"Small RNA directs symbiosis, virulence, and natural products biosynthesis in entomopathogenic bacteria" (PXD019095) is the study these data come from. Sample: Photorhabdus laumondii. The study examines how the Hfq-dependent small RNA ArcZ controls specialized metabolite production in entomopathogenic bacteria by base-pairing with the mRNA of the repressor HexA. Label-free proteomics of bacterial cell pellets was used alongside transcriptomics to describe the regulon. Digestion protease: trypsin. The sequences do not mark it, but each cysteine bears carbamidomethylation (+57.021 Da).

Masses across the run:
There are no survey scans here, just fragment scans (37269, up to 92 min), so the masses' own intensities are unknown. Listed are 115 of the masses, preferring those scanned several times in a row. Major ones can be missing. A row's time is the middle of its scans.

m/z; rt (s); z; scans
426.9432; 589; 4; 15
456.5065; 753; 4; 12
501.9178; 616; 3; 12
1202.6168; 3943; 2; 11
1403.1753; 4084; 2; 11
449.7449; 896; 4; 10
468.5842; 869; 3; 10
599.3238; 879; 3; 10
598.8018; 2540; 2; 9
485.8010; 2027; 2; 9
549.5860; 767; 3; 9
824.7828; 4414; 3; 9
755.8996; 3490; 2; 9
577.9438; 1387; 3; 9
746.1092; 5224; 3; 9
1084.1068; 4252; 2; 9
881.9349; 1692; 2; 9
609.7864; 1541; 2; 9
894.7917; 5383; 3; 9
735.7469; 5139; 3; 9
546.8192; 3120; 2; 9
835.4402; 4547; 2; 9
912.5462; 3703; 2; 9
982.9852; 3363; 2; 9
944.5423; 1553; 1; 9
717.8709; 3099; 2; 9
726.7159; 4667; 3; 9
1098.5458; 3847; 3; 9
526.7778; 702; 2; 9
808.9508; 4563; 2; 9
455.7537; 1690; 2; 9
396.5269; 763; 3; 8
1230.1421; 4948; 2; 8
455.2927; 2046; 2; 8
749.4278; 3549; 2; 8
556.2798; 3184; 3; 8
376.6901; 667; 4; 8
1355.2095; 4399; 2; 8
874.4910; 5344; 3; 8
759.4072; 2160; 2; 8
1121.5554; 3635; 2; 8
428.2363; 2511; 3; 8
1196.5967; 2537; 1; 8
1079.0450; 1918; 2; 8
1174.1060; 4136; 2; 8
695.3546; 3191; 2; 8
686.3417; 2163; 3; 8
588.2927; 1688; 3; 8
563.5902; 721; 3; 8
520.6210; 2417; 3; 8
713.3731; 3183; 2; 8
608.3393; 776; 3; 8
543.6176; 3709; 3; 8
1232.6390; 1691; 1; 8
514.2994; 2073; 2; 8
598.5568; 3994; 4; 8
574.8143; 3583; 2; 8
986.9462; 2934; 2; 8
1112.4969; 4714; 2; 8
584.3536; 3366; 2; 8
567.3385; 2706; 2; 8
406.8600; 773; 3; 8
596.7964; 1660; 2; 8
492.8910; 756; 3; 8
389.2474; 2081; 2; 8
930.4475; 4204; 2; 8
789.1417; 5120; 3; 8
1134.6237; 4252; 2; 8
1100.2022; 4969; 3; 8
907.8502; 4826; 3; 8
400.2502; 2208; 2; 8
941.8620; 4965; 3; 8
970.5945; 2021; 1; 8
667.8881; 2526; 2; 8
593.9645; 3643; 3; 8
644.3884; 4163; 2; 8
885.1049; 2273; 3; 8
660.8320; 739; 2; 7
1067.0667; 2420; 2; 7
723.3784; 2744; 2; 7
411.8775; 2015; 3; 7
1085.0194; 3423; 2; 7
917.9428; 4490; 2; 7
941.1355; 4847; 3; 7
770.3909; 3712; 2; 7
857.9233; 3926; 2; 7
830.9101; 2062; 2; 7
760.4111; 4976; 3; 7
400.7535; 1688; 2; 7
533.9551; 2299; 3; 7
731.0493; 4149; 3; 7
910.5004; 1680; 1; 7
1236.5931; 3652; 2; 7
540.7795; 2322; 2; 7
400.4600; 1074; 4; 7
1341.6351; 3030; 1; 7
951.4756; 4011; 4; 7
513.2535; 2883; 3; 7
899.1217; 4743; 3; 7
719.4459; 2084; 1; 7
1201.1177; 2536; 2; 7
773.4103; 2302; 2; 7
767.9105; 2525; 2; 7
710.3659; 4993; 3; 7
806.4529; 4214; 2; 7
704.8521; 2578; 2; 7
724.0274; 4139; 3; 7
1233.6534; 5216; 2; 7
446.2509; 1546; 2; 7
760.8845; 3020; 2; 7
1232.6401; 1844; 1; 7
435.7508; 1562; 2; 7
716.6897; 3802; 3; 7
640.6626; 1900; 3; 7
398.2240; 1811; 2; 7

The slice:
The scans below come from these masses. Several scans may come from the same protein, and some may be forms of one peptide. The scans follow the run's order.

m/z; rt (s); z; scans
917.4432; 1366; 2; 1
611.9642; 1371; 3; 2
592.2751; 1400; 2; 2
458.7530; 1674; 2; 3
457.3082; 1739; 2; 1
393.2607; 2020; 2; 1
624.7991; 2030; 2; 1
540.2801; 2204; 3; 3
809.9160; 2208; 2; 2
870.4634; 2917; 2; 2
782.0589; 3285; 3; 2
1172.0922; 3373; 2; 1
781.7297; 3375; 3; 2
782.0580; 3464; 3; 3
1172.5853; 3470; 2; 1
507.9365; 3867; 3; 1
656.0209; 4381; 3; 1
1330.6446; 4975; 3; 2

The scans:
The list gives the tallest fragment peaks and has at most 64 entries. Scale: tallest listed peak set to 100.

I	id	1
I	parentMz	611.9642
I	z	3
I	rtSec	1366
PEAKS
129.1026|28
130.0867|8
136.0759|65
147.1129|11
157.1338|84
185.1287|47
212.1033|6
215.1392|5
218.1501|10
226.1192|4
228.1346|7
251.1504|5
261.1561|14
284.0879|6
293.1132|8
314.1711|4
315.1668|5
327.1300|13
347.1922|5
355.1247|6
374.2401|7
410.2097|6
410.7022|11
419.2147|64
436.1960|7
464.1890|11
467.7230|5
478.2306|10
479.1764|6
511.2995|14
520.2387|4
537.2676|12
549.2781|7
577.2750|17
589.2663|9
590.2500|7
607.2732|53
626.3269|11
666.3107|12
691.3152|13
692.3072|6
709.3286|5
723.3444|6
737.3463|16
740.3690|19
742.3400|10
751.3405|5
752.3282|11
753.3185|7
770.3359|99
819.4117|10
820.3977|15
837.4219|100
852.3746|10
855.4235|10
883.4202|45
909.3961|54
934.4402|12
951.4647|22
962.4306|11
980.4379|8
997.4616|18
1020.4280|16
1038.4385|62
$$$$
Suggested sequence: KGEYEYLNPNDHLNK (prob. 0.99)
Ions assigned:
  147.1129 y1
  261.1561 y2
  374.2401 y3
  511.2995 y4
  626.3269 y5
  740.3690 y6
  837.4219 y7
  419.2147 y7++
  951.4647 y8
  315.1668 b3
  478.2306 b4
  607.2732 b5
  770.3359 b6
  883.4202 b7
  997.4616 b8
  129.1026 y1-H2O
  130.0867 y1-NH3
  723.3444 y6-NH3
  819.4117 y7-H2O
  820.3977 y7-NH3
  410.2097 y7-H2O++
  410.7022 y7-NH3++
  934.4402 y8-NH3
  467.7230 y8-NH3++
  589.2663 b5-H2O
  590.2500 b5-NH3
  752.3282 b6-H2O
  980.4379 b8-NH3
  742.3400 a6
  855.4235 a7
  212.1033 internal-NP
  228.1346 internal-LN
  251.1504 internal-HL
  293.1132 internal-EY
  327.1300 internal-PND
  464.1890 internal-PNDH
  479.1764 internal-GEYE
  520.2387 internal-EYLN
  577.2750 internal-PNDHL
  691.3152 internal-PNDHLN
  136.0759 imm. Y
  692.3072 internal-PNDHLN isotope

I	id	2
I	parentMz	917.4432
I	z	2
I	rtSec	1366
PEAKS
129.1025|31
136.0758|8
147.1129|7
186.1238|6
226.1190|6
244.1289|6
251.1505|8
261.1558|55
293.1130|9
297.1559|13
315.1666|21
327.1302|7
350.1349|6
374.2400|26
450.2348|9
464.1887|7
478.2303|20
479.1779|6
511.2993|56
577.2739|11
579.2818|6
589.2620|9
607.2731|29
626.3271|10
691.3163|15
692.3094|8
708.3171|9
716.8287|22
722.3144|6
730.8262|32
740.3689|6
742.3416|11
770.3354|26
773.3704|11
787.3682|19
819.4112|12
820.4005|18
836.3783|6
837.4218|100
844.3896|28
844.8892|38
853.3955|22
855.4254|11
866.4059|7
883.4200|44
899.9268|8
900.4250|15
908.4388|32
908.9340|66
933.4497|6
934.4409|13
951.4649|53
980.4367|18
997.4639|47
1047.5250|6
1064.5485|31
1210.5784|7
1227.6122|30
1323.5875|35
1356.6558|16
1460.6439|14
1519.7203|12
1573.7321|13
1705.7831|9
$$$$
Same neutral mass as scan 1, in a different charge state and at about the same time. Shared peaks include scan 1's y1, y2, y3, y4, y5, y6, y7 and y8.
Suggested sequence: KGEYEYLNPNDHLNK (prob. 0.99)
Ions assigned:
  147.1129 y1
  261.1558 y2
  374.2400 y3
  511.2993 y4
  626.3271 y5
  740.3689 y6
  837.4218 y7
  951.4649 y8
  1064.5485 y9
  1227.6122 y10
  1356.6558 y11
  1519.7203 y12
  1705.7831 y14
  853.3955 y14++
  186.1238 b2
  315.1666 b3
  478.2303 b4
  607.2731 b5
  770.3354 b6
  883.4200 b7
  997.4639 b8
  1323.5875 b11
  1460.6439 b12
  730.8262 b12++
  1573.7321 b13
  787.3682 b13++
  844.3896 b14++
  129.1025 y1-H2O
  244.1289 y2-NH3
  819.4112 y7-H2O
  820.4005 y7-NH3
  933.4497 y8-H2O
  934.4409 y8-NH3
  1047.5250 y9-NH3
  1210.5784 y10-NH3
  844.8892 y14-NH3++
  297.1559 b3-H2O
  589.2620 b5-H2O
  980.4367 b8-NH3
  722.3144 b12-NH3++
  450.2348 a4
  579.2818 a5
  742.3416 a6
  855.4254 a7
  908.4388 precursor-H2O++
  908.9340 precursor-NH3++
  251.1505 internal-HL
  293.1130 internal-EY
  327.1302 internal-PND
  350.1349 internal-GEY
  464.1887 internal-PNDH
  479.1779 internal-GEYE
  577.2739 internal-PNDHL
  691.3163 internal-PNDHLN
  136.0758 imm. Y
  692.3094 internal-PNDHLN isotope

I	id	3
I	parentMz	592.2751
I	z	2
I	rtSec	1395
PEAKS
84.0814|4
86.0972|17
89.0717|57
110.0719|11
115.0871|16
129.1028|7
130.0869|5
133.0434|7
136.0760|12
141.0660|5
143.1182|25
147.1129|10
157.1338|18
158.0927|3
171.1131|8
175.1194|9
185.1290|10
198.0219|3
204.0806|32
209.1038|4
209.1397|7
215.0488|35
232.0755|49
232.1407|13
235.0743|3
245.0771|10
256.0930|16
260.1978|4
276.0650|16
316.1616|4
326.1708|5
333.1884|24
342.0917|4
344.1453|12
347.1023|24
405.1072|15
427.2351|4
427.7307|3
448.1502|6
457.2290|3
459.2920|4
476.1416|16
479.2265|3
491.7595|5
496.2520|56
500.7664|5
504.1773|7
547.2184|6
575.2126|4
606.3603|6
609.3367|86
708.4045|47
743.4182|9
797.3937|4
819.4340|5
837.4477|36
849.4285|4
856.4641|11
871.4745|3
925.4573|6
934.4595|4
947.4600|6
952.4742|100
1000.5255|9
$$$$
Suggested sequence: ACDEVLYTGR (prob. 0.99)
Ions assigned:
  175.1194 y1
  232.1407 y2
  333.1884 y3
  496.2520 y4
  609.3367 y5
  708.4045 y6
  837.4477 y7
  952.4742 y8
  232.0755 b2
  347.1023 b3
  476.1416 b4
  575.2126 b5
  158.0927 y1-NH3
  316.1616 y3-NH3
  479.2265 y4-NH3
  819.4340 y7-H2O
  934.4595 y8-H2O
  204.0806 a2
  448.1502 a4
  547.2184 a5
  245.0771 internal-DE
  276.0650 internal-CD
  344.1453 internal-DEV
  405.1072 internal-CDE
  457.2290 internal-DEVL
  504.1773 internal-CDEV
  86.0972 imm. L/I
  133.0434 imm. C(cam)
  136.0760 imm. Y
Probably mixed in: ALEQHFAQIK, charge 2, m/z 592.83; its peaks: y1 147.1129, b2 185.1290, y2 260.1978, y4 459.2920, y5 606.3603, y6 743.4182, b7 797.3937, y7 871.4745, b8 925.4573, y8 1000.5255

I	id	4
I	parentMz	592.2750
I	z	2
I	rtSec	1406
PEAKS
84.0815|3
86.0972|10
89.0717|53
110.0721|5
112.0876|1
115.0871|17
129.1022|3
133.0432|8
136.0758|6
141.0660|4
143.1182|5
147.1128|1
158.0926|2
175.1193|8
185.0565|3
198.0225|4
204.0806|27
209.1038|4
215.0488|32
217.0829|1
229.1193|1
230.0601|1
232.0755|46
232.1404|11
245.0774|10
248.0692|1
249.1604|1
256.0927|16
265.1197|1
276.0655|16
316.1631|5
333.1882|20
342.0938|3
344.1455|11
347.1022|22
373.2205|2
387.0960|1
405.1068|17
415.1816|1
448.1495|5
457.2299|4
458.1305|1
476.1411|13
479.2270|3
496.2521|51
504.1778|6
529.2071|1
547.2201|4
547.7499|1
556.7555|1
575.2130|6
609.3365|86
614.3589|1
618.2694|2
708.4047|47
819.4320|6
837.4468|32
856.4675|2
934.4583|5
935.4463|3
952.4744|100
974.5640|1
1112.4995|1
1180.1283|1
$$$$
The same precursor as scan 3 and at about the same time. The peaks in common include that scan's y1, y2, y3, y4, y5, y6, y7 and y8.
Suggested sequence: ACDEVLYTGR (prob. 0.99)
Ions assigned:
  175.1193 y1
  232.1404 y2
  333.1882 y3
  496.2521 y4
  609.3365 y5
  708.4047 y6
  837.4468 y7
  952.4744 y8
  1112.4995 y9
  556.7555 y9++
  232.0755 b2
  347.1022 b3
  476.1411 b4
  575.2130 b5
  158.0926 y1-NH3
  316.1631 y3-NH3
  479.2270 y4-NH3
  819.4320 y7-H2O
  934.4583 y8-H2O
  935.4463 y8-NH3
  547.7499 y9-H2O++
  458.1305 b4-H2O
  204.0806 a2
  448.1495 a4
  547.2201 a5
  217.0829 internal-DE-CO
  229.1193 internal-EV
  245.0774 internal-DE
  248.0692 internal-CD-CO
  265.1197 internal-YT
  276.0655 internal-CD
  344.1455 internal-DEV
  387.0960 internal-CDE-H2O
  405.1068 internal-CDE
  457.2299 internal-DEVL
  504.1778 internal-CDEV
  86.0972 imm. L/I
  112.0876 imm. R-NH3
  133.0432 imm. C(cam)
  136.0758 imm. Y

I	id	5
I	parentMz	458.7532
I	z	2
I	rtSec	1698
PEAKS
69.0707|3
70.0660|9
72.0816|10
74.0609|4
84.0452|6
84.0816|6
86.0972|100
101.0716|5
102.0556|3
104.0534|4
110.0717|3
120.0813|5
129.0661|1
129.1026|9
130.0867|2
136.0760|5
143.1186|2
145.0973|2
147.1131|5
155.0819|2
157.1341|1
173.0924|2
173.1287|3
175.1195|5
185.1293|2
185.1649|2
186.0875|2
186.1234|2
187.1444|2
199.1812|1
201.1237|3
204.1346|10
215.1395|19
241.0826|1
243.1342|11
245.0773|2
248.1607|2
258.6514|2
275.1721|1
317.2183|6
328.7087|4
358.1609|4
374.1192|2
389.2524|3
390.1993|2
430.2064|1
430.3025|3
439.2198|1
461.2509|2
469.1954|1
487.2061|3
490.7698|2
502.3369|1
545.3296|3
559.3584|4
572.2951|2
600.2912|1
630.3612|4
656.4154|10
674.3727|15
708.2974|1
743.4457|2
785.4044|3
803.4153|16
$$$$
Suggested sequence: IEEDLLGK (prob. 0.99)
Ions assigned:
  147.1131 y1
  204.1346 y2
  317.2183 y3
  430.3025 y4
  545.3296 y5
  674.3727 y6
  803.4153 y7
  243.1342 b2
  487.2061 b4
  600.2912 b5
  129.1026 y1-H2O
  130.0867 y1-NH3
  186.1234 y2-H2O
  785.4044 y7-H2O
  469.1954 b4-H2O
  215.1395 a2
  572.2951 a5
  245.0773 internal-ED
  358.1609 internal-EDL
  374.1192 internal-EED
  84.0452 imm. E-H2O
  84.0816 imm. K-NH3
  86.0972 imm. L/I
  102.0556 imm. E

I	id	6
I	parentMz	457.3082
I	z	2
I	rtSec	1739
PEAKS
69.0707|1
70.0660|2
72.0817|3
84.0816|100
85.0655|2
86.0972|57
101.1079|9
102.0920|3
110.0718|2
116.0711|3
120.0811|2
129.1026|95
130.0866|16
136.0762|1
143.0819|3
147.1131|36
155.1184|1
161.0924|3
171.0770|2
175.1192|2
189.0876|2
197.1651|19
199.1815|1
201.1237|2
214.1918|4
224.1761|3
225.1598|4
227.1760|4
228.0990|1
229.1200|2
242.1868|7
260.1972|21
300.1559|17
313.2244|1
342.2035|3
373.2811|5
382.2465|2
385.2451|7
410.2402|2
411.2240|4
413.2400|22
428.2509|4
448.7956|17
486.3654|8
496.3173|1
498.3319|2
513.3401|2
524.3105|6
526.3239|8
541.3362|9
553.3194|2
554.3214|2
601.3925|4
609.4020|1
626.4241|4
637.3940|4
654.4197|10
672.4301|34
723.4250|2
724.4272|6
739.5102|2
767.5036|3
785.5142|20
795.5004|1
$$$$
Suggested sequence: KIADIIIK (prob. 0.99)
Ions assigned:
  147.1131 y1
  260.1972 y2
  373.2811 y3
  486.3654 y4
  601.3925 y5
  672.4301 y6
  785.5142 y7
  242.1868 b2
  313.2244 b3
  428.2509 b4
  541.3362 b5
  654.4197 b6
  767.5036 b7
  129.1026 y1-H2O
  130.0866 y1-NH3
  224.1761 b2-H2O
  225.1598 b2-NH3
  410.2402 b4-H2O
  411.2240 b4-NH3
  524.3105 b5-NH3
  637.3940 b6-NH3
  101.1079 a1
  214.1918 a2
  513.3401 a5
  626.4241 a6
  739.5102 a7
  448.7956 precursor-NH3++
  199.1815 internal-II-CO
  201.1237 internal-DI-CO
  227.1760 internal-II
  229.1200 internal-DI
  300.1559 internal-IAD
  342.2035 internal-DII
  413.2400 internal-IADI
  84.0816 imm. K-NH3
  86.0972 imm. L/I

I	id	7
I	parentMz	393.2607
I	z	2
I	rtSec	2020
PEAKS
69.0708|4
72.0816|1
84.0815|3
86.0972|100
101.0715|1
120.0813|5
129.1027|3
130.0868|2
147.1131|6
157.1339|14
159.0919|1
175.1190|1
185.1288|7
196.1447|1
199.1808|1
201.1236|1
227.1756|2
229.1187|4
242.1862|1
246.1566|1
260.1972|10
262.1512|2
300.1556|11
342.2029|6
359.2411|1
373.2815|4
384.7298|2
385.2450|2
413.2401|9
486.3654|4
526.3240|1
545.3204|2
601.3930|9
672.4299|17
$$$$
Against scan 6, this peptide measures about 128.10 Da lighter. The peaks in common include scan 6's y1, y2, y3, y4, y5 and y6. Shifted by that mass: that scan's b3 to 185.1288 (b2 here), b4 to 300.1556 (b3 here), b5 to 413.2401 (b4 here), b6 to 526.3240 (b5 here).
Suggested sequence: IADIIIK (prob. 0.99)
Ions assigned:
  147.1131 y1
  260.1972 y2
  373.2815 y3
  486.3654 y4
  601.3930 y5
  672.4299 y6
  185.1288 b2
  300.1556 b3
  413.2401 b4
  526.3240 b5
  129.1027 y1-H2O
  130.0868 y1-NH3
  242.1862 y2-H2O
  157.1339 a2
  385.2450 a4
  199.1808 internal-II-CO
  201.1236 internal-DI-CO
  227.1756 internal-II
  229.1187 internal-DI
  342.2029 internal-DII
  84.0815 imm. K-NH3
  86.0972 imm. L/I

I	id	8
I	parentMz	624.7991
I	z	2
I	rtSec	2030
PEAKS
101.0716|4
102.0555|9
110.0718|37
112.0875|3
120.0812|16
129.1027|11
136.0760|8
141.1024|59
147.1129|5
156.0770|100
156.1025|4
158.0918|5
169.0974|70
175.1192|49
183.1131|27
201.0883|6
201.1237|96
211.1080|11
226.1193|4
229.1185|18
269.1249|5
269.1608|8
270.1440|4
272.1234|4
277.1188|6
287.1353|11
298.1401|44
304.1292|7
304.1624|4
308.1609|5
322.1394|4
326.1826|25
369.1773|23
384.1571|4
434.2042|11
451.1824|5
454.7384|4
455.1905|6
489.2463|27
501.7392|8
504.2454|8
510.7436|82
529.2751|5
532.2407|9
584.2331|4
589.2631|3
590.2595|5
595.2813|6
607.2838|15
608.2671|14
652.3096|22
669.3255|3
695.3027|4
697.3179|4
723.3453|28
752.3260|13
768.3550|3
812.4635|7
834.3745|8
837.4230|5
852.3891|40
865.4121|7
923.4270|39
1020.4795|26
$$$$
Suggested sequence: EVPAEAYYGIH (prob. 0.99)
Ions assigned:
  156.0770 y1
  269.1608 y2
  489.2463 y4
  652.3096 y5
  723.3453 y6
  852.3891 y7
  1020.4795 y9
  510.7436 y9++
  229.1185 b2
  834.3745 y7-H2O
  501.7392 y9-H2O++
  211.1080 b2-H2O
  308.1609 b3-H2O
  102.0555 a1
  201.1237 a2
  141.1024 internal-PA-CO
  169.0974 internal-PA
  201.0883 internal-AE
  272.1234 internal-AEA
  298.1401 internal-PAE
  369.1773 internal-PAEA
  384.1571 internal-YYG
  455.1905 internal-AYYG
  532.2407 internal-PAEAY
  695.3027 internal-PAEAYY
  110.0718 imm. H
  136.0760 imm. Y

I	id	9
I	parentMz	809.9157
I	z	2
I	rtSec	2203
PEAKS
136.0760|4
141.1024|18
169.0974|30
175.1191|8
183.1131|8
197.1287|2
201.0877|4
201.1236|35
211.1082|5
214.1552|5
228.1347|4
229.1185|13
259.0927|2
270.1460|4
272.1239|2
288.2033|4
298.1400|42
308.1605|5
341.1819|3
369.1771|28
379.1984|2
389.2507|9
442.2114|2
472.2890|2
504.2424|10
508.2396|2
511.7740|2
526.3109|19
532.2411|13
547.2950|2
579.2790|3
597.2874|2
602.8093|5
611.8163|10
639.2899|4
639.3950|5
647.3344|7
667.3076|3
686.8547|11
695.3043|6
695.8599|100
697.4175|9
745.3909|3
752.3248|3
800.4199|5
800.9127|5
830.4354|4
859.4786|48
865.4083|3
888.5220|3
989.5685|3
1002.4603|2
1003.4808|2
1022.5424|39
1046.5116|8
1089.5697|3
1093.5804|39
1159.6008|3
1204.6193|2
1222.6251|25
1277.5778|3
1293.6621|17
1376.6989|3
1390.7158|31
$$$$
Compared with scan 8, this peptide measures about 370.23 Da heavier. The peaks in common include that scan's b2. Moved by the same mass: that scan's y1 to 526.3109 (y4 here), y2 to 639.3950 (y5 here), y4 to 859.4786 (y7 here), y5 to 1022.5424 (y8 here), y6 to 1093.5804 (y9 here).
Suggested sequence: EVPAEAYYGIHTLR (prob. 0.99)
Ions assigned:
  175.1191 y1
  288.2033 y2
  389.2507 y3
  526.3109 y4
  639.3950 y5
  859.4786 y7
  1022.5424 y8
  511.7740 y8++
  1093.5804 y9
  547.2950 y9++
  1222.6251 y10
  611.8163 y10++
  1293.6621 y11
  647.3344 y11++
  1390.7158 y12
  695.8599 y12++
  745.3909 y13++
  229.1185 b2
  597.2874 b6
  1204.6193 y10-H2O
  602.8093 y10-H2O++
  686.8547 y12-H2O++
  211.1082 b2-H2O
  308.1605 b3-H2O
  379.1984 b4-H2O
  508.2396 b5-H2O
  579.2790 b6-H2O
  201.1236 a2
  800.9127 precursor-H2O++
  141.1024 internal-PA-CO
  169.0974 internal-PA
  197.1287 internal-VP
  201.0877 internal-AE
  272.1239 internal-AEA
  298.1400 internal-PAE
  369.1771 internal-PAEA
  532.2411 internal-PAEAY
  695.3043 internal-PAEAYY
  136.0760 imm. Y

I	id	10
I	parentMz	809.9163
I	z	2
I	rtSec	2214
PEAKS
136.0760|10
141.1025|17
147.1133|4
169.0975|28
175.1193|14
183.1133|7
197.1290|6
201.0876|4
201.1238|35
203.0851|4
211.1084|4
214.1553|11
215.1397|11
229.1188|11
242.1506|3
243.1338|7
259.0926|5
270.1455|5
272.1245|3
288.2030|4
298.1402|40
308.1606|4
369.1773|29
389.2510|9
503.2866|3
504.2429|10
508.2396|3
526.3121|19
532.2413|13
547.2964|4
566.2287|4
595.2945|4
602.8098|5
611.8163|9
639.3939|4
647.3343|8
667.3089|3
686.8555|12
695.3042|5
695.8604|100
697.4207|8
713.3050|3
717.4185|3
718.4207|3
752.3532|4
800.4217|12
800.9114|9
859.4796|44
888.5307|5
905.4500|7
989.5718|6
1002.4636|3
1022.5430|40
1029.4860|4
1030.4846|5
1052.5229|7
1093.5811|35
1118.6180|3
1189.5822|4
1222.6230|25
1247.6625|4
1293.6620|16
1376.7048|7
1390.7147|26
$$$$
Same precursor as scan 9 and at about the same time. Recurring here: scan 9's y9, y9++, y10, y10++, y11, y11++, y12 and y12++.
Suggested sequence: EVPAEAYYGIHTLR (prob. 0.99)
Ions assigned:
  175.1193 y1
  288.2030 y2
  389.2510 y3
  526.3121 y4
  639.3939 y5
  859.4796 y7
  1022.5430 y8
  1093.5811 y9
  547.2964 y9++
  1222.6230 y10
  611.8163 y10++
  1293.6620 y11
  647.3343 y11++
  1390.7147 y12
  695.8604 y12++
  229.1188 b2
  602.8098 y10-H2O++
  686.8555 y12-H2O++
  211.1084 b2-H2O
  308.1606 b3-H2O
  508.2396 b5-H2O
  201.1238 a2
  800.9114 precursor-H2O++
  141.1025 internal-PA-CO
  169.0975 internal-PA
  197.1290 internal-VP
  201.0876 internal-AE
  215.1397 internal-TL
  272.1245 internal-AEA
  298.1402 internal-PAE
  369.1773 internal-PAEA
  532.2413 internal-PAEAY
  695.3042 internal-PAEAYY
  136.0760 imm. Y

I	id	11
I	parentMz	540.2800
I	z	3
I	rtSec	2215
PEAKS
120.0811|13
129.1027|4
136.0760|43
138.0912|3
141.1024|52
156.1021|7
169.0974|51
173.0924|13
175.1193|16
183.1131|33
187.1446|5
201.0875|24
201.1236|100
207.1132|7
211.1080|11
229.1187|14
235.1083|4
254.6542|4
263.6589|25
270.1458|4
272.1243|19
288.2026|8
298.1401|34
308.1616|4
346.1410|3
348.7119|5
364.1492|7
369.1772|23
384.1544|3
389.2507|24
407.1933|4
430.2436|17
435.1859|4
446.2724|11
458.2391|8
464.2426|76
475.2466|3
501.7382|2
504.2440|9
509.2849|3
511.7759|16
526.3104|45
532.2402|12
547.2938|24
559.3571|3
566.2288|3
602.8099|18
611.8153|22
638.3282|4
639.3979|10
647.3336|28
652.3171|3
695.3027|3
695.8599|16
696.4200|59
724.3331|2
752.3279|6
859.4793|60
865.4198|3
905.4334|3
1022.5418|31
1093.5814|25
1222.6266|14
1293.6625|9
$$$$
The same neutral mass as scan 10, in a different charge state and at about the same time. Recurring here: that scan's y8, y9, y9++, y10, y10++, y11, y11++ and y12++.
Suggested sequence: EVPAEAYYGIHTLR (prob. 0.99)
Ions assigned:
  175.1193 y1
  288.2026 y2
  389.2507 y3
  526.3104 y4
  263.6589 y4++
  639.3979 y5
  696.4200 y6
  348.7119 y6++
  859.4793 y7
  430.2436 y7++
  1022.5418 y8
  511.7759 y8++
  1093.5814 y9
  547.2938 y9++
  1222.6266 y10
  611.8153 y10++
  1293.6625 y11
  647.3336 y11++
  695.8599 y12++
  464.2426 y12+++
  229.1187 b2
  509.2849 y4-NH3
  254.6542 y4-H2O++
  602.8099 y10-H2O++
  638.3282 y11-H2O++
  211.1080 b2-H2O
  308.1616 b3-H2O
  201.1236 a2
  141.1024 internal-PA-CO
  169.0974 internal-PA
  173.0924 internal-AE-CO
  201.0875 internal-AE
  207.1132 internal-AY-CO
  235.1083 internal-AY
  272.1243 internal-AEA
  298.1401 internal-PAE
  346.1410 internal-EAY-H2O
  364.1492 internal-EAY
  369.1772 internal-PAEA
  384.1544 internal-YYG
  435.1859 internal-AEAY
  532.2402 internal-PAEAY
  695.3027 internal-PAEAYY
  136.0760 imm. Y

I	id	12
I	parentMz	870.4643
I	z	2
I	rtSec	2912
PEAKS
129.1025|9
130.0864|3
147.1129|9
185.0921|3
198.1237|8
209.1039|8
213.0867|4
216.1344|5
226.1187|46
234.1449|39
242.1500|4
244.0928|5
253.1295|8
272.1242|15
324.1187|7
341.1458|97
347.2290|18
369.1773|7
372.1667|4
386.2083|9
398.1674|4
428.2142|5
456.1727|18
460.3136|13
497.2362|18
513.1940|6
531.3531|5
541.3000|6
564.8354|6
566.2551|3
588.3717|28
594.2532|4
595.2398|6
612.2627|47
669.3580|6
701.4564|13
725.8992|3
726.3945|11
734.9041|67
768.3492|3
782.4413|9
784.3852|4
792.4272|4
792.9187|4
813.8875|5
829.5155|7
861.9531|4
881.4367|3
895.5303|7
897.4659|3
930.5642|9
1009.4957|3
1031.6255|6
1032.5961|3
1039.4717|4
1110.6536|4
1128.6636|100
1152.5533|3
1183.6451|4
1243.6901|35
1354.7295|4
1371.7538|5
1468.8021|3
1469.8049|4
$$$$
Suggested sequence: unknown

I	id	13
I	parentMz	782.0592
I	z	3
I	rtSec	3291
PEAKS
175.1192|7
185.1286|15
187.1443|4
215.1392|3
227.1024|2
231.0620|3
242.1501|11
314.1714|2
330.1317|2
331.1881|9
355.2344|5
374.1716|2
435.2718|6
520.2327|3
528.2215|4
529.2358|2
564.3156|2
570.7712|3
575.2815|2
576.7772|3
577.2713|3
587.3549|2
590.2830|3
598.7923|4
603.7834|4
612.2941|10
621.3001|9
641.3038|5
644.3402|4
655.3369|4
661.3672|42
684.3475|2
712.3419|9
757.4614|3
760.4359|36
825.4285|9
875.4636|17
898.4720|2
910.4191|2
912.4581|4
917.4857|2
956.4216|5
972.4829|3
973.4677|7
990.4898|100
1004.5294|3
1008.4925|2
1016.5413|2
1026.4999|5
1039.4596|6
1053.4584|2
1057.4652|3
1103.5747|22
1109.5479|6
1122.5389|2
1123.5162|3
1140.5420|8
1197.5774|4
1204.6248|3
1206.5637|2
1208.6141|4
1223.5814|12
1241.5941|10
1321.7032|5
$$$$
Suggested sequence: AIENFHISNNTIN[Deamidated]DVPEFIR (prob. 0.99)
Ions assigned:
  175.1192 y1
  435.2718 y3
  564.3156 y4
  661.3672 y5
  331.1881 y5++
  760.4359 y6
  875.4636 y7
  990.4898 y8
  1103.5747 y9
  1204.6248 y10
  185.1286 b2
  314.1714 b3
  575.2815 b5
  712.3419 b6
  825.4285 b7
  912.4581 b8
  1026.4999 b9
  1140.5420 b10
  570.7712 b10++
  1241.5941 b11
  621.3001 b11++
  644.3402 y5-NH3
  972.4829 y8-H2O
  973.4677 y8-NH3
  1008.4925 b9-H2O
  1122.5389 b10-H2O
  1123.5162 b10-NH3
  1223.5814 b11-H2O
  612.2941 b11-H2O++
  684.3475 a6
  187.1443 internal-TI-CO
  215.1392 internal-TI
  227.1024 internal-PE
  231.0620 internal-N[Deamidated]D
  330.1317 internal-N[Deamidated]DV
  374.1716 internal-PEF
  528.2215 internal-ENFH

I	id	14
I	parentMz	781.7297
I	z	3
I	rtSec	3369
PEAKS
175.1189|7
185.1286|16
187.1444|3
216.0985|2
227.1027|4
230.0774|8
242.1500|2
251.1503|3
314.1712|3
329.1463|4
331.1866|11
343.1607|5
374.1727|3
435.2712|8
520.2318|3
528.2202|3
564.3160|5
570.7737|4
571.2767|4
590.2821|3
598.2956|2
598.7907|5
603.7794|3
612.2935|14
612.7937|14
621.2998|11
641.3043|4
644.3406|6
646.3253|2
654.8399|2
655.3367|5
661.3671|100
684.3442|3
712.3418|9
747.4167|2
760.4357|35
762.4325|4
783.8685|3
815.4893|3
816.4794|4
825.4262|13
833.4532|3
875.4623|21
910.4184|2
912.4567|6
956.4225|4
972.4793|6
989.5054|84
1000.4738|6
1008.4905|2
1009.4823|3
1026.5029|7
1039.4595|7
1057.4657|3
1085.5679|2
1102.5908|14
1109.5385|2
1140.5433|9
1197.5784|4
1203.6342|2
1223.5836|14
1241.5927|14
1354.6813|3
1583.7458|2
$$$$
Compared with scan 13, the neutral mass is about 0.99 Da lighter. Shared peaks include that scan's b11++, y1, y3, y4, y5, y5++, y6 and y7. Moved by the same mass: that scan's y8 to 989.5054, y9 to 1102.5908, y10 to 1203.6342.
Suggested sequence: AIENFHISNNTINDVPEFIR (prob. 0.99)
Ions assigned:
  175.1189 y1
  435.2712 y3
  564.3160 y4
  661.3671 y5
  331.1866 y5++
  760.4357 y6
  875.4623 y7
  989.5054 y8
  1102.5908 y9
  1203.6342 y10
  185.1286 b2
  314.1712 b3
  712.3418 b6
  825.4262 b7
  912.4567 b8
  1026.5029 b9
  1140.5433 b10
  570.7737 b10++
  1241.5927 b11
  621.2998 b11++
  1354.6813 b12
  1583.7458 b14
  644.3406 y5-NH3
  972.4793 y8-NH3
  1085.5679 y9-NH3
  1008.4905 b9-H2O
  1009.4823 b9-NH3
  1223.5836 b11-H2O
  612.2935 b11-H2O++
  783.8685 b14-NH3++
  684.3442 a6
  216.0985 internal-NT
  227.1027 internal-PE
  230.0774 internal-ND
  251.1503 internal-HI
  329.1463 internal-NDV
  343.1607 internal-IND
  374.1727 internal-PEF
  528.2202 internal-ENFH
  571.2767 b10++ isotope
  612.7937 b11-H2O++ isotope

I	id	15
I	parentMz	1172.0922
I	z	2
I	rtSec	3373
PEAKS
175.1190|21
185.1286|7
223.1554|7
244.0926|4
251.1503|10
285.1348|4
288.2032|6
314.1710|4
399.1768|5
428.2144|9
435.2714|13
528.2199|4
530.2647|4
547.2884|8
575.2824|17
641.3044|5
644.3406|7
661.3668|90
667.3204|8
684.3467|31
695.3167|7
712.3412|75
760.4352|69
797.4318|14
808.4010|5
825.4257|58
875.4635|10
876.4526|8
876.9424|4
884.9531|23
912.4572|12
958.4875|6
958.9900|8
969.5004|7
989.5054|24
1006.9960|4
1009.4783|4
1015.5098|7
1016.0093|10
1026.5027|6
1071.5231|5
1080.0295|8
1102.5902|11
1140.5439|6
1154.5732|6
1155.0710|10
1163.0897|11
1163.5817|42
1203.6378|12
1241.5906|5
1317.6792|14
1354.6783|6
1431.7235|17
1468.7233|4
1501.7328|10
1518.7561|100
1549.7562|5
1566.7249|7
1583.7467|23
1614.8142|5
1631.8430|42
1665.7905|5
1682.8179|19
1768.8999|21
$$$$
Same neutral mass as scan 14, in a different charge state and at about the same time. The peaks in common include scan 14's y1, y3, y5, y6, y7, y8, y9 and y10.
Suggested sequence: AIENFHISNNTINDVPEFIR (prob. 0.99)
Ions assigned:
  175.1190 y1
  288.2032 y2
  435.2714 y3
  661.3668 y5
  760.4352 y6
  875.4635 y7
  989.5054 y8
  1102.5902 y9
  1203.6378 y10
  1317.6792 y11
  1431.7235 y12
  1518.7561 y13
  1631.8430 y14
  1768.8999 y15
  884.9531 y15++
  958.4875 y16++
  1015.5098 y17++
  1080.0295 y18++
  185.1286 b2
  314.1710 b3
  428.2144 b4
  575.2824 b5
  712.3412 b6
  825.4257 b7
  912.4572 b8
  1026.5027 b9
  1140.5439 b10
  1241.5906 b11
  1354.6783 b12
  1468.7233 b13
  1583.7467 b14
  1682.8179 b15
  547.2884 y4-NH3
  644.3406 y5-NH3
  1501.7328 y13-NH3
  1614.8142 y14-NH3
  1006.9960 y17-NH3++
  1071.5231 y18-NH3++
  695.3167 b6-NH3
  808.4010 b7-NH3
  1009.4783 b9-NH3
  1566.7249 b14-NH3
  1665.7905 b15-NH3
  684.3467 a6
  797.4318 a7
  1163.0897 precursor-H2O++
  1163.5817 precursor-NH3++
  223.1554 internal-HI-CO
  244.0926 internal-EN
  251.1503 internal-HI
  285.1348 internal-FH
  399.1768 internal-NFH
  528.2199 internal-ENFH
  876.4526 y7 isotope
  958.9900 y16++ isotope
  1016.0093 y17++ isotope

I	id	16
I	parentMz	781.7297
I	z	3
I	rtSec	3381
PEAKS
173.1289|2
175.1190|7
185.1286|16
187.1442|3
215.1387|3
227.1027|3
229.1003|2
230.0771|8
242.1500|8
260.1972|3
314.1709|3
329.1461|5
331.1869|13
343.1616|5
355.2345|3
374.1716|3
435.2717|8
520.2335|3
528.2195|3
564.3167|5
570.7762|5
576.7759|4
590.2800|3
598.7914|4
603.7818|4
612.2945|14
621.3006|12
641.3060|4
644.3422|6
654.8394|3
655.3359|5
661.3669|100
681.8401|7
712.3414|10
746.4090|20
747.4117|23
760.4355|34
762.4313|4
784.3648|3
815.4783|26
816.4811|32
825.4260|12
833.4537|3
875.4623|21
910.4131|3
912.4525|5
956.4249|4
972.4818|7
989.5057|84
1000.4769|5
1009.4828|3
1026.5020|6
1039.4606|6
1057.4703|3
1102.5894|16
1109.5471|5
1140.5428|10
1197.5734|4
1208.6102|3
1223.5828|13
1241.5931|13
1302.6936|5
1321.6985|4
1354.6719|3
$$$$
The same precursor as scan 14 and at about the same time. Recurring here: that scan's y3, y4, y5, y5++, y6, y7, y8 and y9.
Suggested sequence: AIENFHISNNTINDVPEFIR (prob. 0.99)
Ions assigned:
  175.1190 y1
  435.2717 y3
  564.3167 y4
  661.3669 y5
  331.1869 y5++
  760.4355 y6
  875.4623 y7
  989.5057 y8
  1102.5894 y9
  185.1286 b2
  314.1709 b3
  712.3414 b6
  825.4260 b7
  912.4525 b8
  1026.5020 b9
  1140.5428 b10
  570.7762 b10++
  1241.5931 b11
  621.3006 b11++
  1354.6719 b12
  644.3422 y5-NH3
  972.4818 y8-NH3
  1009.4828 b9-NH3
  1223.5828 b11-H2O
  612.2945 b11-H2O++
  187.1442 internal-TI-CO
  215.1387 internal-TI
  227.1027 internal-PE
  230.0771 internal-ND
  329.1461 internal-NDV
  343.1616 internal-IND
  374.1716 internal-PEF
  528.2195 internal-ENFH

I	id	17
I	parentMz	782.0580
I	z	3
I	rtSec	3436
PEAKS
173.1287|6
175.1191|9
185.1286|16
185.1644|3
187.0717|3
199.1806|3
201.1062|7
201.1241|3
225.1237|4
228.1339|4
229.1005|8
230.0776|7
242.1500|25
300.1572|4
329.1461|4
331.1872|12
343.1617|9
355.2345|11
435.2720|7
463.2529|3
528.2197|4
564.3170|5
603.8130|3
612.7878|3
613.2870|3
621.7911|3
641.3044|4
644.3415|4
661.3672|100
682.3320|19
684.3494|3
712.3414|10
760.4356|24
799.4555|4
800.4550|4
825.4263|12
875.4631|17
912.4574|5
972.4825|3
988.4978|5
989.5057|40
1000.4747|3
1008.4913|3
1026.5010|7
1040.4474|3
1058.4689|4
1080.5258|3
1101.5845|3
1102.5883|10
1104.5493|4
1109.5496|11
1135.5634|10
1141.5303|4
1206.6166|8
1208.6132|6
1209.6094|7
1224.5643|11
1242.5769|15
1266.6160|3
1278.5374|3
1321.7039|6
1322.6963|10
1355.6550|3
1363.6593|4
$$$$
The same precursor as scan 13, but 2 min later. A modification may sit on another residue here, which would move the fragments between the two sites. Recurring here: scan 13's b9, y1, y3, y4, y5, y5++, y6 and y7.
Suggested sequence: AIENFHISNN[Deamidated]TINDVPEFIR (prob. 0.95)
Ions assigned:
  175.1191 y1
  435.2720 y3
  564.3170 y4
  661.3672 y5
  331.1872 y5++
  760.4356 y6
  875.4631 y7
  989.5057 y8
  1102.5883 y9
  1080.5258 y18++
  185.1286 b2
  712.3414 b6
  825.4263 b7
  912.4574 b8
  1026.5010 b9
  1141.5303 b10
  1242.5769 b11
  621.7911 b11++
  1355.6550 b12
  644.3415 y5-NH3
  972.4825 y8-NH3
  1008.4913 b9-H2O
  1224.5643 b11-H2O
  612.7878 b11-H2O++
  684.3494 a6
  173.1287 internal-IS-CO
  201.1241 internal-IS
  228.1339 internal-IN
  230.0776 internal-NN[Deamidated]
  329.1461 internal-NDV
  343.1617 internal-IND
  528.2197 internal-ENFH
  613.2870 b11-H2O++ isotope

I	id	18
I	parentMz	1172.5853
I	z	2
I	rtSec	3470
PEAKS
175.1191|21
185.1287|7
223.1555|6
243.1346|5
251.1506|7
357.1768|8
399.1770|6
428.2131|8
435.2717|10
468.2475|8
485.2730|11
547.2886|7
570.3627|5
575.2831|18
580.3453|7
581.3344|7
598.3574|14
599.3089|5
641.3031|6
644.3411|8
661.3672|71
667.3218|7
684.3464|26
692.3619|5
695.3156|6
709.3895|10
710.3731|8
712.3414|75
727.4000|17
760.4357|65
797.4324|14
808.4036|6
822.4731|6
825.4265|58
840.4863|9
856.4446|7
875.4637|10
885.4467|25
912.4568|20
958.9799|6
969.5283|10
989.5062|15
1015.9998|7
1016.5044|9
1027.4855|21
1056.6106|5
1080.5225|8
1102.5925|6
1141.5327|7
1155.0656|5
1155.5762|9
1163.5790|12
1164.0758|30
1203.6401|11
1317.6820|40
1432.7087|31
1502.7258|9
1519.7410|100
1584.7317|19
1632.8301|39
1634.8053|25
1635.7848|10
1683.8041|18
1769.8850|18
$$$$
Same neutral mass as scan 13, at another charge, but 3 min later. A modification may sit on another residue here, which would move the fragments between the two sites. Shared peaks include that scan's b6, b7, b8, y1, y3, y5, y6 and y7.
Suggested sequence: AIENFHISN[Deamidated]NTINDVPEFIR (prob. 0.99)
Ions assigned:
  175.1191 y1
  435.2717 y3
  661.3672 y5
  760.4357 y6
  875.4637 y7
  989.5062 y8
  1102.5925 y9
  1203.6401 y10
  1317.6820 y11
  1432.7087 y12
  1519.7410 y13
  1632.8301 y14
  1769.8850 y15
  885.4467 y15++
  958.9799 y16++
  1015.9998 y17++
  1080.5225 y18++
  185.1287 b2
  428.2131 b4
  575.2831 b5
  712.3414 b6
  825.4265 b7
  912.4568 b8
  1027.4855 b9
  1141.5327 b10
  1584.7317 b14
  1683.8041 b15
  547.2886 y4-NH3
  644.3411 y5-NH3
  1502.7258 y13-NH3
  695.3156 b6-NH3
  808.4036 b7-NH3
  684.3464 a6
  797.4324 a7
  1163.5790 precursor-H2O++
  1164.0758 precursor-NH3++
  223.1555 internal-HI-CO
  243.1346 internal-IE
  251.1506 internal-HI
  357.1768 internal-IEN
  399.1770 internal-NFH
  1016.5044 y17++ isotope

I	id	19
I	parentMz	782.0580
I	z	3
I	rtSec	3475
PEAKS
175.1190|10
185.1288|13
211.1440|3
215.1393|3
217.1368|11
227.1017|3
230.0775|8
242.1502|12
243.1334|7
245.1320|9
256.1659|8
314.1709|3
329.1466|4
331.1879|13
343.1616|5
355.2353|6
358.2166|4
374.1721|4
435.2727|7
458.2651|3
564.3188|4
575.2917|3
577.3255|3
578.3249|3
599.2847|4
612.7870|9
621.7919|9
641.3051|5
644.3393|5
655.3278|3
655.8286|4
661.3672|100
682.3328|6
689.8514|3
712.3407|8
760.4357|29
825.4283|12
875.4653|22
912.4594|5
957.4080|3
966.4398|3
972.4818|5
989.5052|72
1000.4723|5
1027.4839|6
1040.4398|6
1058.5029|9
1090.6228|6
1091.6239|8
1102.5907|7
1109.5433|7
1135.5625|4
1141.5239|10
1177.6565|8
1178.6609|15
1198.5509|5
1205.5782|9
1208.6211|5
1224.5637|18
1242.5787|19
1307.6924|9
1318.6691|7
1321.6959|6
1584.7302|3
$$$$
The same precursor as scan 17. A modification may sit on another residue here, which would move the fragments between the two sites. Shared peaks include that scan's y3, y4, y5, y5++, y6, y7, y8 and y9.
Suggested sequence: AIENFHISN[Deamidated]NTINDVPEFIR (prob. 0.75); alternatively AIENFHISNN[Deamidated]TINDVPEFIR (prob. 0.25)
Ions assigned for the leading candidate:
  175.1190 y1
  435.2727 y3
  564.3188 y4
  661.3672 y5
  331.1879 y5++
  760.4357 y6
  875.4653 y7
  989.5052 y8
  1102.5907 y9
  185.1288 b2
  314.1709 b3
  712.3407 b6
  825.4283 b7
  912.4594 b8
  1027.4839 b9
  1141.5239 b10
  1242.5787 b11
  621.7919 b11++
  1584.7302 b14
  644.3393 y5-NH3
  972.4818 y8-NH3
  1224.5637 b11-H2O
  612.7870 b11-H2O++
  215.1393 internal-TI
  227.1017 internal-PE
  230.0775 internal-N[Deamidated]N
  243.1334 internal-IE
  329.1466 internal-NDV
  343.1616 internal-IND
  374.1721 internal-PEF

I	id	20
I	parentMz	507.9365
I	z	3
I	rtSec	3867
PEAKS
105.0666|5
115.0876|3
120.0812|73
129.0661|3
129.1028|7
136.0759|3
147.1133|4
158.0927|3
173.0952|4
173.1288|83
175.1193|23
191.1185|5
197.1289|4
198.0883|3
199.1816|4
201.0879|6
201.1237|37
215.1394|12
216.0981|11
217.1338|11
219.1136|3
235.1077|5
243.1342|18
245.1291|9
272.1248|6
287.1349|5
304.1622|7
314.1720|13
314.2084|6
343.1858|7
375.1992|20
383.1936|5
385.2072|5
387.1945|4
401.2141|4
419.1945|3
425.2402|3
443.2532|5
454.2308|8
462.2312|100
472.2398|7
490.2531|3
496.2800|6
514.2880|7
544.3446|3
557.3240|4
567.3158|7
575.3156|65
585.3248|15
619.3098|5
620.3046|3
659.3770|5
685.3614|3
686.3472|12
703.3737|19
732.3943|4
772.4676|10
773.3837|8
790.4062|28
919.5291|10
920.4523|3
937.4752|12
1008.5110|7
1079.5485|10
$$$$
Suggested sequence: SLIEAAFSQLSAER (prob. 0.99)
Ions assigned:
  175.1193 y1
  304.1622 y2
  375.1992 y3
  462.2312 y4
  575.3156 y5
  703.3737 y6
  790.4062 y7
  937.4752 y8
  1008.5110 y9
  1079.5485 y10
  201.1237 b2
  314.2084 b3
  443.2532 b4
  514.2880 b5
  585.3248 b6
  732.3943 b7
  158.0927 y1-NH3
  287.1349 y2-NH3
  685.3614 y6-H2O
  686.3472 y6-NH3
  343.1858 y6-H2O++
  773.3837 y7-NH3
  387.1945 y7-NH3++
  920.4523 y8-NH3
  425.2402 b4-H2O
  496.2800 b5-H2O
  567.3158 b6-H2O
  173.1288 a2
  557.3240 a6
  173.0952 internal-EA-CO
  191.1185 internal-AF-CO
  198.0883 internal-SQ-H2O
  201.0879 internal-EA
  215.1394 internal-IE-CO
  216.0981 internal-SQ
  219.1136 internal-AF
  235.1077 internal-FS
  243.1342 internal-IE
  272.1248 internal-EAA
  314.1720 internal-IEA
  385.2072 internal-IEAA
  419.1945 internal-EAAF
  120.0812 imm. F

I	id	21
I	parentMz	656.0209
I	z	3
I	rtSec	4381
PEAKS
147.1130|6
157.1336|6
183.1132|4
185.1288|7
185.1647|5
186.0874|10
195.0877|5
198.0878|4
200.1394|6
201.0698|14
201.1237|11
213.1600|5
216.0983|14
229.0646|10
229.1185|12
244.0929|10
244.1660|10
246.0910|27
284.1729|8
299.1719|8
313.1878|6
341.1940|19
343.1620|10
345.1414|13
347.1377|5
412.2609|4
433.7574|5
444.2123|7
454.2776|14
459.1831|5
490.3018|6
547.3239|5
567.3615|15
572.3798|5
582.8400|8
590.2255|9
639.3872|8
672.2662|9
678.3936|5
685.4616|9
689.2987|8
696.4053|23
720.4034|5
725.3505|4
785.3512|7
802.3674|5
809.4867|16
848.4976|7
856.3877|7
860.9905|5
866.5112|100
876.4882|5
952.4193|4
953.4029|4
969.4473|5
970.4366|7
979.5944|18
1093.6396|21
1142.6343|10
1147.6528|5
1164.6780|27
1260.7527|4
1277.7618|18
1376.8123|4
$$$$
Suggested sequence: MNTNEVLANIGLELLGHK (prob. 0.99)
Ions assigned:
  147.1130 y1
  284.1729 y2
  341.1940 y3
  454.2776 y4
  567.3615 y5
  696.4053 y6
  809.4867 y7
  866.5112 y8
  433.7574 y8++
  979.5944 y9
  490.3018 y9++
  1093.6396 y10
  547.3239 y10++
  1164.6780 y11
  582.8400 y11++
  1277.7618 y12
  639.3872 y12++
  860.9905 y16++
  246.0910 b2
  347.1377 b3
  590.2255 b5
  689.2987 b6
  678.3936 y6-H2O
  848.4976 y8-H2O
  1147.6528 y11-NH3
  229.0646 b2-NH3
  672.2662 b6-NH3
  785.3512 b7-NH3
  856.3877 b8-NH3
  969.4473 b9-H2O
  970.4366 b9-NH3
  157.1336 internal-LA-CO
  185.1288 internal-LA
  185.1647 internal-VL-CO
  186.0874 internal-AN
  195.0877 internal-GH
  198.0878 internal-NT-H2O
  201.1237 internal-EV-CO
  213.1600 internal-VL
  216.0983 internal-NT
  229.1185 internal-EV
  244.0929 internal-NE
  299.1719 internal-LAN
  343.1620 internal-NEV
  345.1414 internal-TNE
  412.2609 internal-LANI
  444.2123 internal-TNEV
  459.1831 internal-NTNE

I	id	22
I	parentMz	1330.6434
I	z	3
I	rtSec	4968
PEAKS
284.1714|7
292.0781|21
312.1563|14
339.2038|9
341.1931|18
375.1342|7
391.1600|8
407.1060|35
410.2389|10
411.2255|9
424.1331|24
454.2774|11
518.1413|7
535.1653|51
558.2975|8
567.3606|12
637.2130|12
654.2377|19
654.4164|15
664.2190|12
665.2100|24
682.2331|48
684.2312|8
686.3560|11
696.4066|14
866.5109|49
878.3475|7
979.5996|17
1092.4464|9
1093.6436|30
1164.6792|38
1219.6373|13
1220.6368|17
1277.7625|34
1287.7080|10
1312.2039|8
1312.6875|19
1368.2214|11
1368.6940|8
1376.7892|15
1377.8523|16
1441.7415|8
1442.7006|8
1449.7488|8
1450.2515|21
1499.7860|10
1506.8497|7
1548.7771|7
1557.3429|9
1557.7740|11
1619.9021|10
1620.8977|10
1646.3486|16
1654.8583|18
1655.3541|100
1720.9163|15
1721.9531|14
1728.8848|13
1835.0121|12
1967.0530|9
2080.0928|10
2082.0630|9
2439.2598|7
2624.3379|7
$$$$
Against scan 21, the neutral mass is about 2023.87 Da heavier. Shared peaks include that scan's y4, y5, y6, y8, y9, y10, y11 and y12.
Suggested sequence: CMDQFPVDVFQGGAGTSLNMNTNEVLANIGLELLGHK (prob. 0.99)
Ions assigned:
  284.1714 y2
  341.1931 y3
  454.2774 y4
  567.3606 y5
  696.4066 y6
  866.5109 y8
  979.5996 y9
  1093.6436 y10
  1164.6792 y11
  1277.7625 y12
  1619.9021 y15
  1835.0121 y17
  2080.0928 y19
  1219.6373 y23++
  1312.2039 y26++
  1449.7488 y28++
  1654.8583 y32++
  292.0781 b2
  407.1060 b3
  535.1653 b4
  682.2331 b5
  878.3475 b7
  1092.4464 b9
  1646.3486 y32-NH3++
  518.1413 b4-NH3
  664.2190 b5-H2O
  665.2100 b5-NH3
  654.2377 a5
  312.1563 internal-PVD
  375.1342 internal-MDQ
  391.1600 internal-DQF
  411.2255 internal-PVDV
  558.2975 internal-PVDVF
  686.3560 internal-PVDVFQ
  1312.6875 y26++ isotope
  1450.2515 y28++ isotope
  1620.8977 y15 isotope

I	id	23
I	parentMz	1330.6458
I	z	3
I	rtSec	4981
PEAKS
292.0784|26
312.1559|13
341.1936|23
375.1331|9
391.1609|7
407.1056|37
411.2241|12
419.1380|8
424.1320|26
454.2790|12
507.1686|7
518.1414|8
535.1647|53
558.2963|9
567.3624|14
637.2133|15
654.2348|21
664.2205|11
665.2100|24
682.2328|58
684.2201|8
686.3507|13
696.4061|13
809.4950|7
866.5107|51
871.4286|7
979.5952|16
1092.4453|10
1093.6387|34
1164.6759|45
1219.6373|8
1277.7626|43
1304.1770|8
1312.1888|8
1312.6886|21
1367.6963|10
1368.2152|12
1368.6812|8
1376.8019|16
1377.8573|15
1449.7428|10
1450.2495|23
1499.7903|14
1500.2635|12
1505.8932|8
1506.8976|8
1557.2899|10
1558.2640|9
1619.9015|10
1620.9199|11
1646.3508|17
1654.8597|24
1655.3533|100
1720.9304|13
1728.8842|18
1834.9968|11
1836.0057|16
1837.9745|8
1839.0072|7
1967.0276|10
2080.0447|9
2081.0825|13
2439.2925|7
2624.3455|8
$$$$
The same precursor as scan 22 and at about the same time. Shared peaks include that scan's y11, y12, y15, y17, y23++, y26++, y28++ and y32++.
Suggested sequence: CMDQFPVDVFQGGAGTSLNMNTNEVLANIGLELLGHK (prob. 0.99)
Ions assigned:
  341.1936 y3
  454.2790 y4
  567.3624 y5
  696.4061 y6
  809.4950 y7
  866.5107 y8
  979.5952 y9
  1093.6387 y10
  1164.6759 y11
  1277.7626 y12
  1505.8932 y14
  1619.9015 y15
  1834.9968 y17
  1219.6373 y23++
  1312.1888 y26++
  1449.7428 y28++
  1654.8597 y32++
  292.0784 b2
  407.1056 b3
  535.1647 b4
  682.2328 b5
  1092.4453 b9
  1367.6963 y27-NH3++
  1646.3508 y32-NH3++
  518.1414 b4-NH3
  664.2205 b5-H2O
  665.2100 b5-NH3
  507.1686 a4
  654.2348 a5
  312.1559 internal-PVD
  375.1331 internal-MDQ
  391.1609 internal-DQF
  411.2241 internal-PVDV
  558.2963 internal-PVDVF
  686.3507 internal-PVDVFQ
  1312.6886 y26++ isotope
  1368.2152 y27-NH3++ isotope
  1450.2495 y28++ isotope
  1506.8976 y14 isotope
  1620.9199 y15 isotope
  1836.0057 y17 isotope

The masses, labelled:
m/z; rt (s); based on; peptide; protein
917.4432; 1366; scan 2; KGEYEYLNPNDHLNK; aspA
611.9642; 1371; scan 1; KGEYEYLNPNDHLNK; aspA
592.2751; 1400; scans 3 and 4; ACDEVLYTGR; aspA
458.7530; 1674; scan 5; IEEDLLGK; aspA
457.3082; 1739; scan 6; KIADIIIK; aspA
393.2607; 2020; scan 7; IADIIIK; aspA
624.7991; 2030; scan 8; EVPAEAYYGIH; aspA
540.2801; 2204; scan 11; EVPAEAYYGIHTLR; aspA
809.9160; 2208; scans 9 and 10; EVPAEAYYGIHTLR; aspA
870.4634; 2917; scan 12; unknown; -
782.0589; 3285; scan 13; AIENFHISNNTIN[Deamidated]DVPEFIR; aspA
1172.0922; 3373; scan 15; AIENFHISNNTINDVPEFIR; aspA
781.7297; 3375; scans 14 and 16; AIENFHISNNTINDVPEFIR; aspA
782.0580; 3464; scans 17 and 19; AIENFHISNN[Deamidated]TINDVPEFIR; aspA
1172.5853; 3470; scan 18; AIENFHISN[Deamidated]NTINDVPEFIR; aspA
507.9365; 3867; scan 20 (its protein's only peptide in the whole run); SLIEAAFSQLSAER; fabR (rests on one peptide)
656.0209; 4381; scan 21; MNTNEVLANIGLELLGHK; aspA
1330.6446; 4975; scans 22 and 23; CMDQFPVDVFQGGAGTSLNMNTNEVLANIGLELLGHK; aspA

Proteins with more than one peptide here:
- Scans 1, 2, 3, 4, 5, 6, 7, 8, 9, 10, 11, 13, 14, 15, 16, 17, 18, 19, 21, 22 and 23: 10 peptides of Aspartate ammonia-lyase (aspA, A0A6L9JN08). These scans cover residues 7-14, 16-49 and 71-140 of its 474 residues.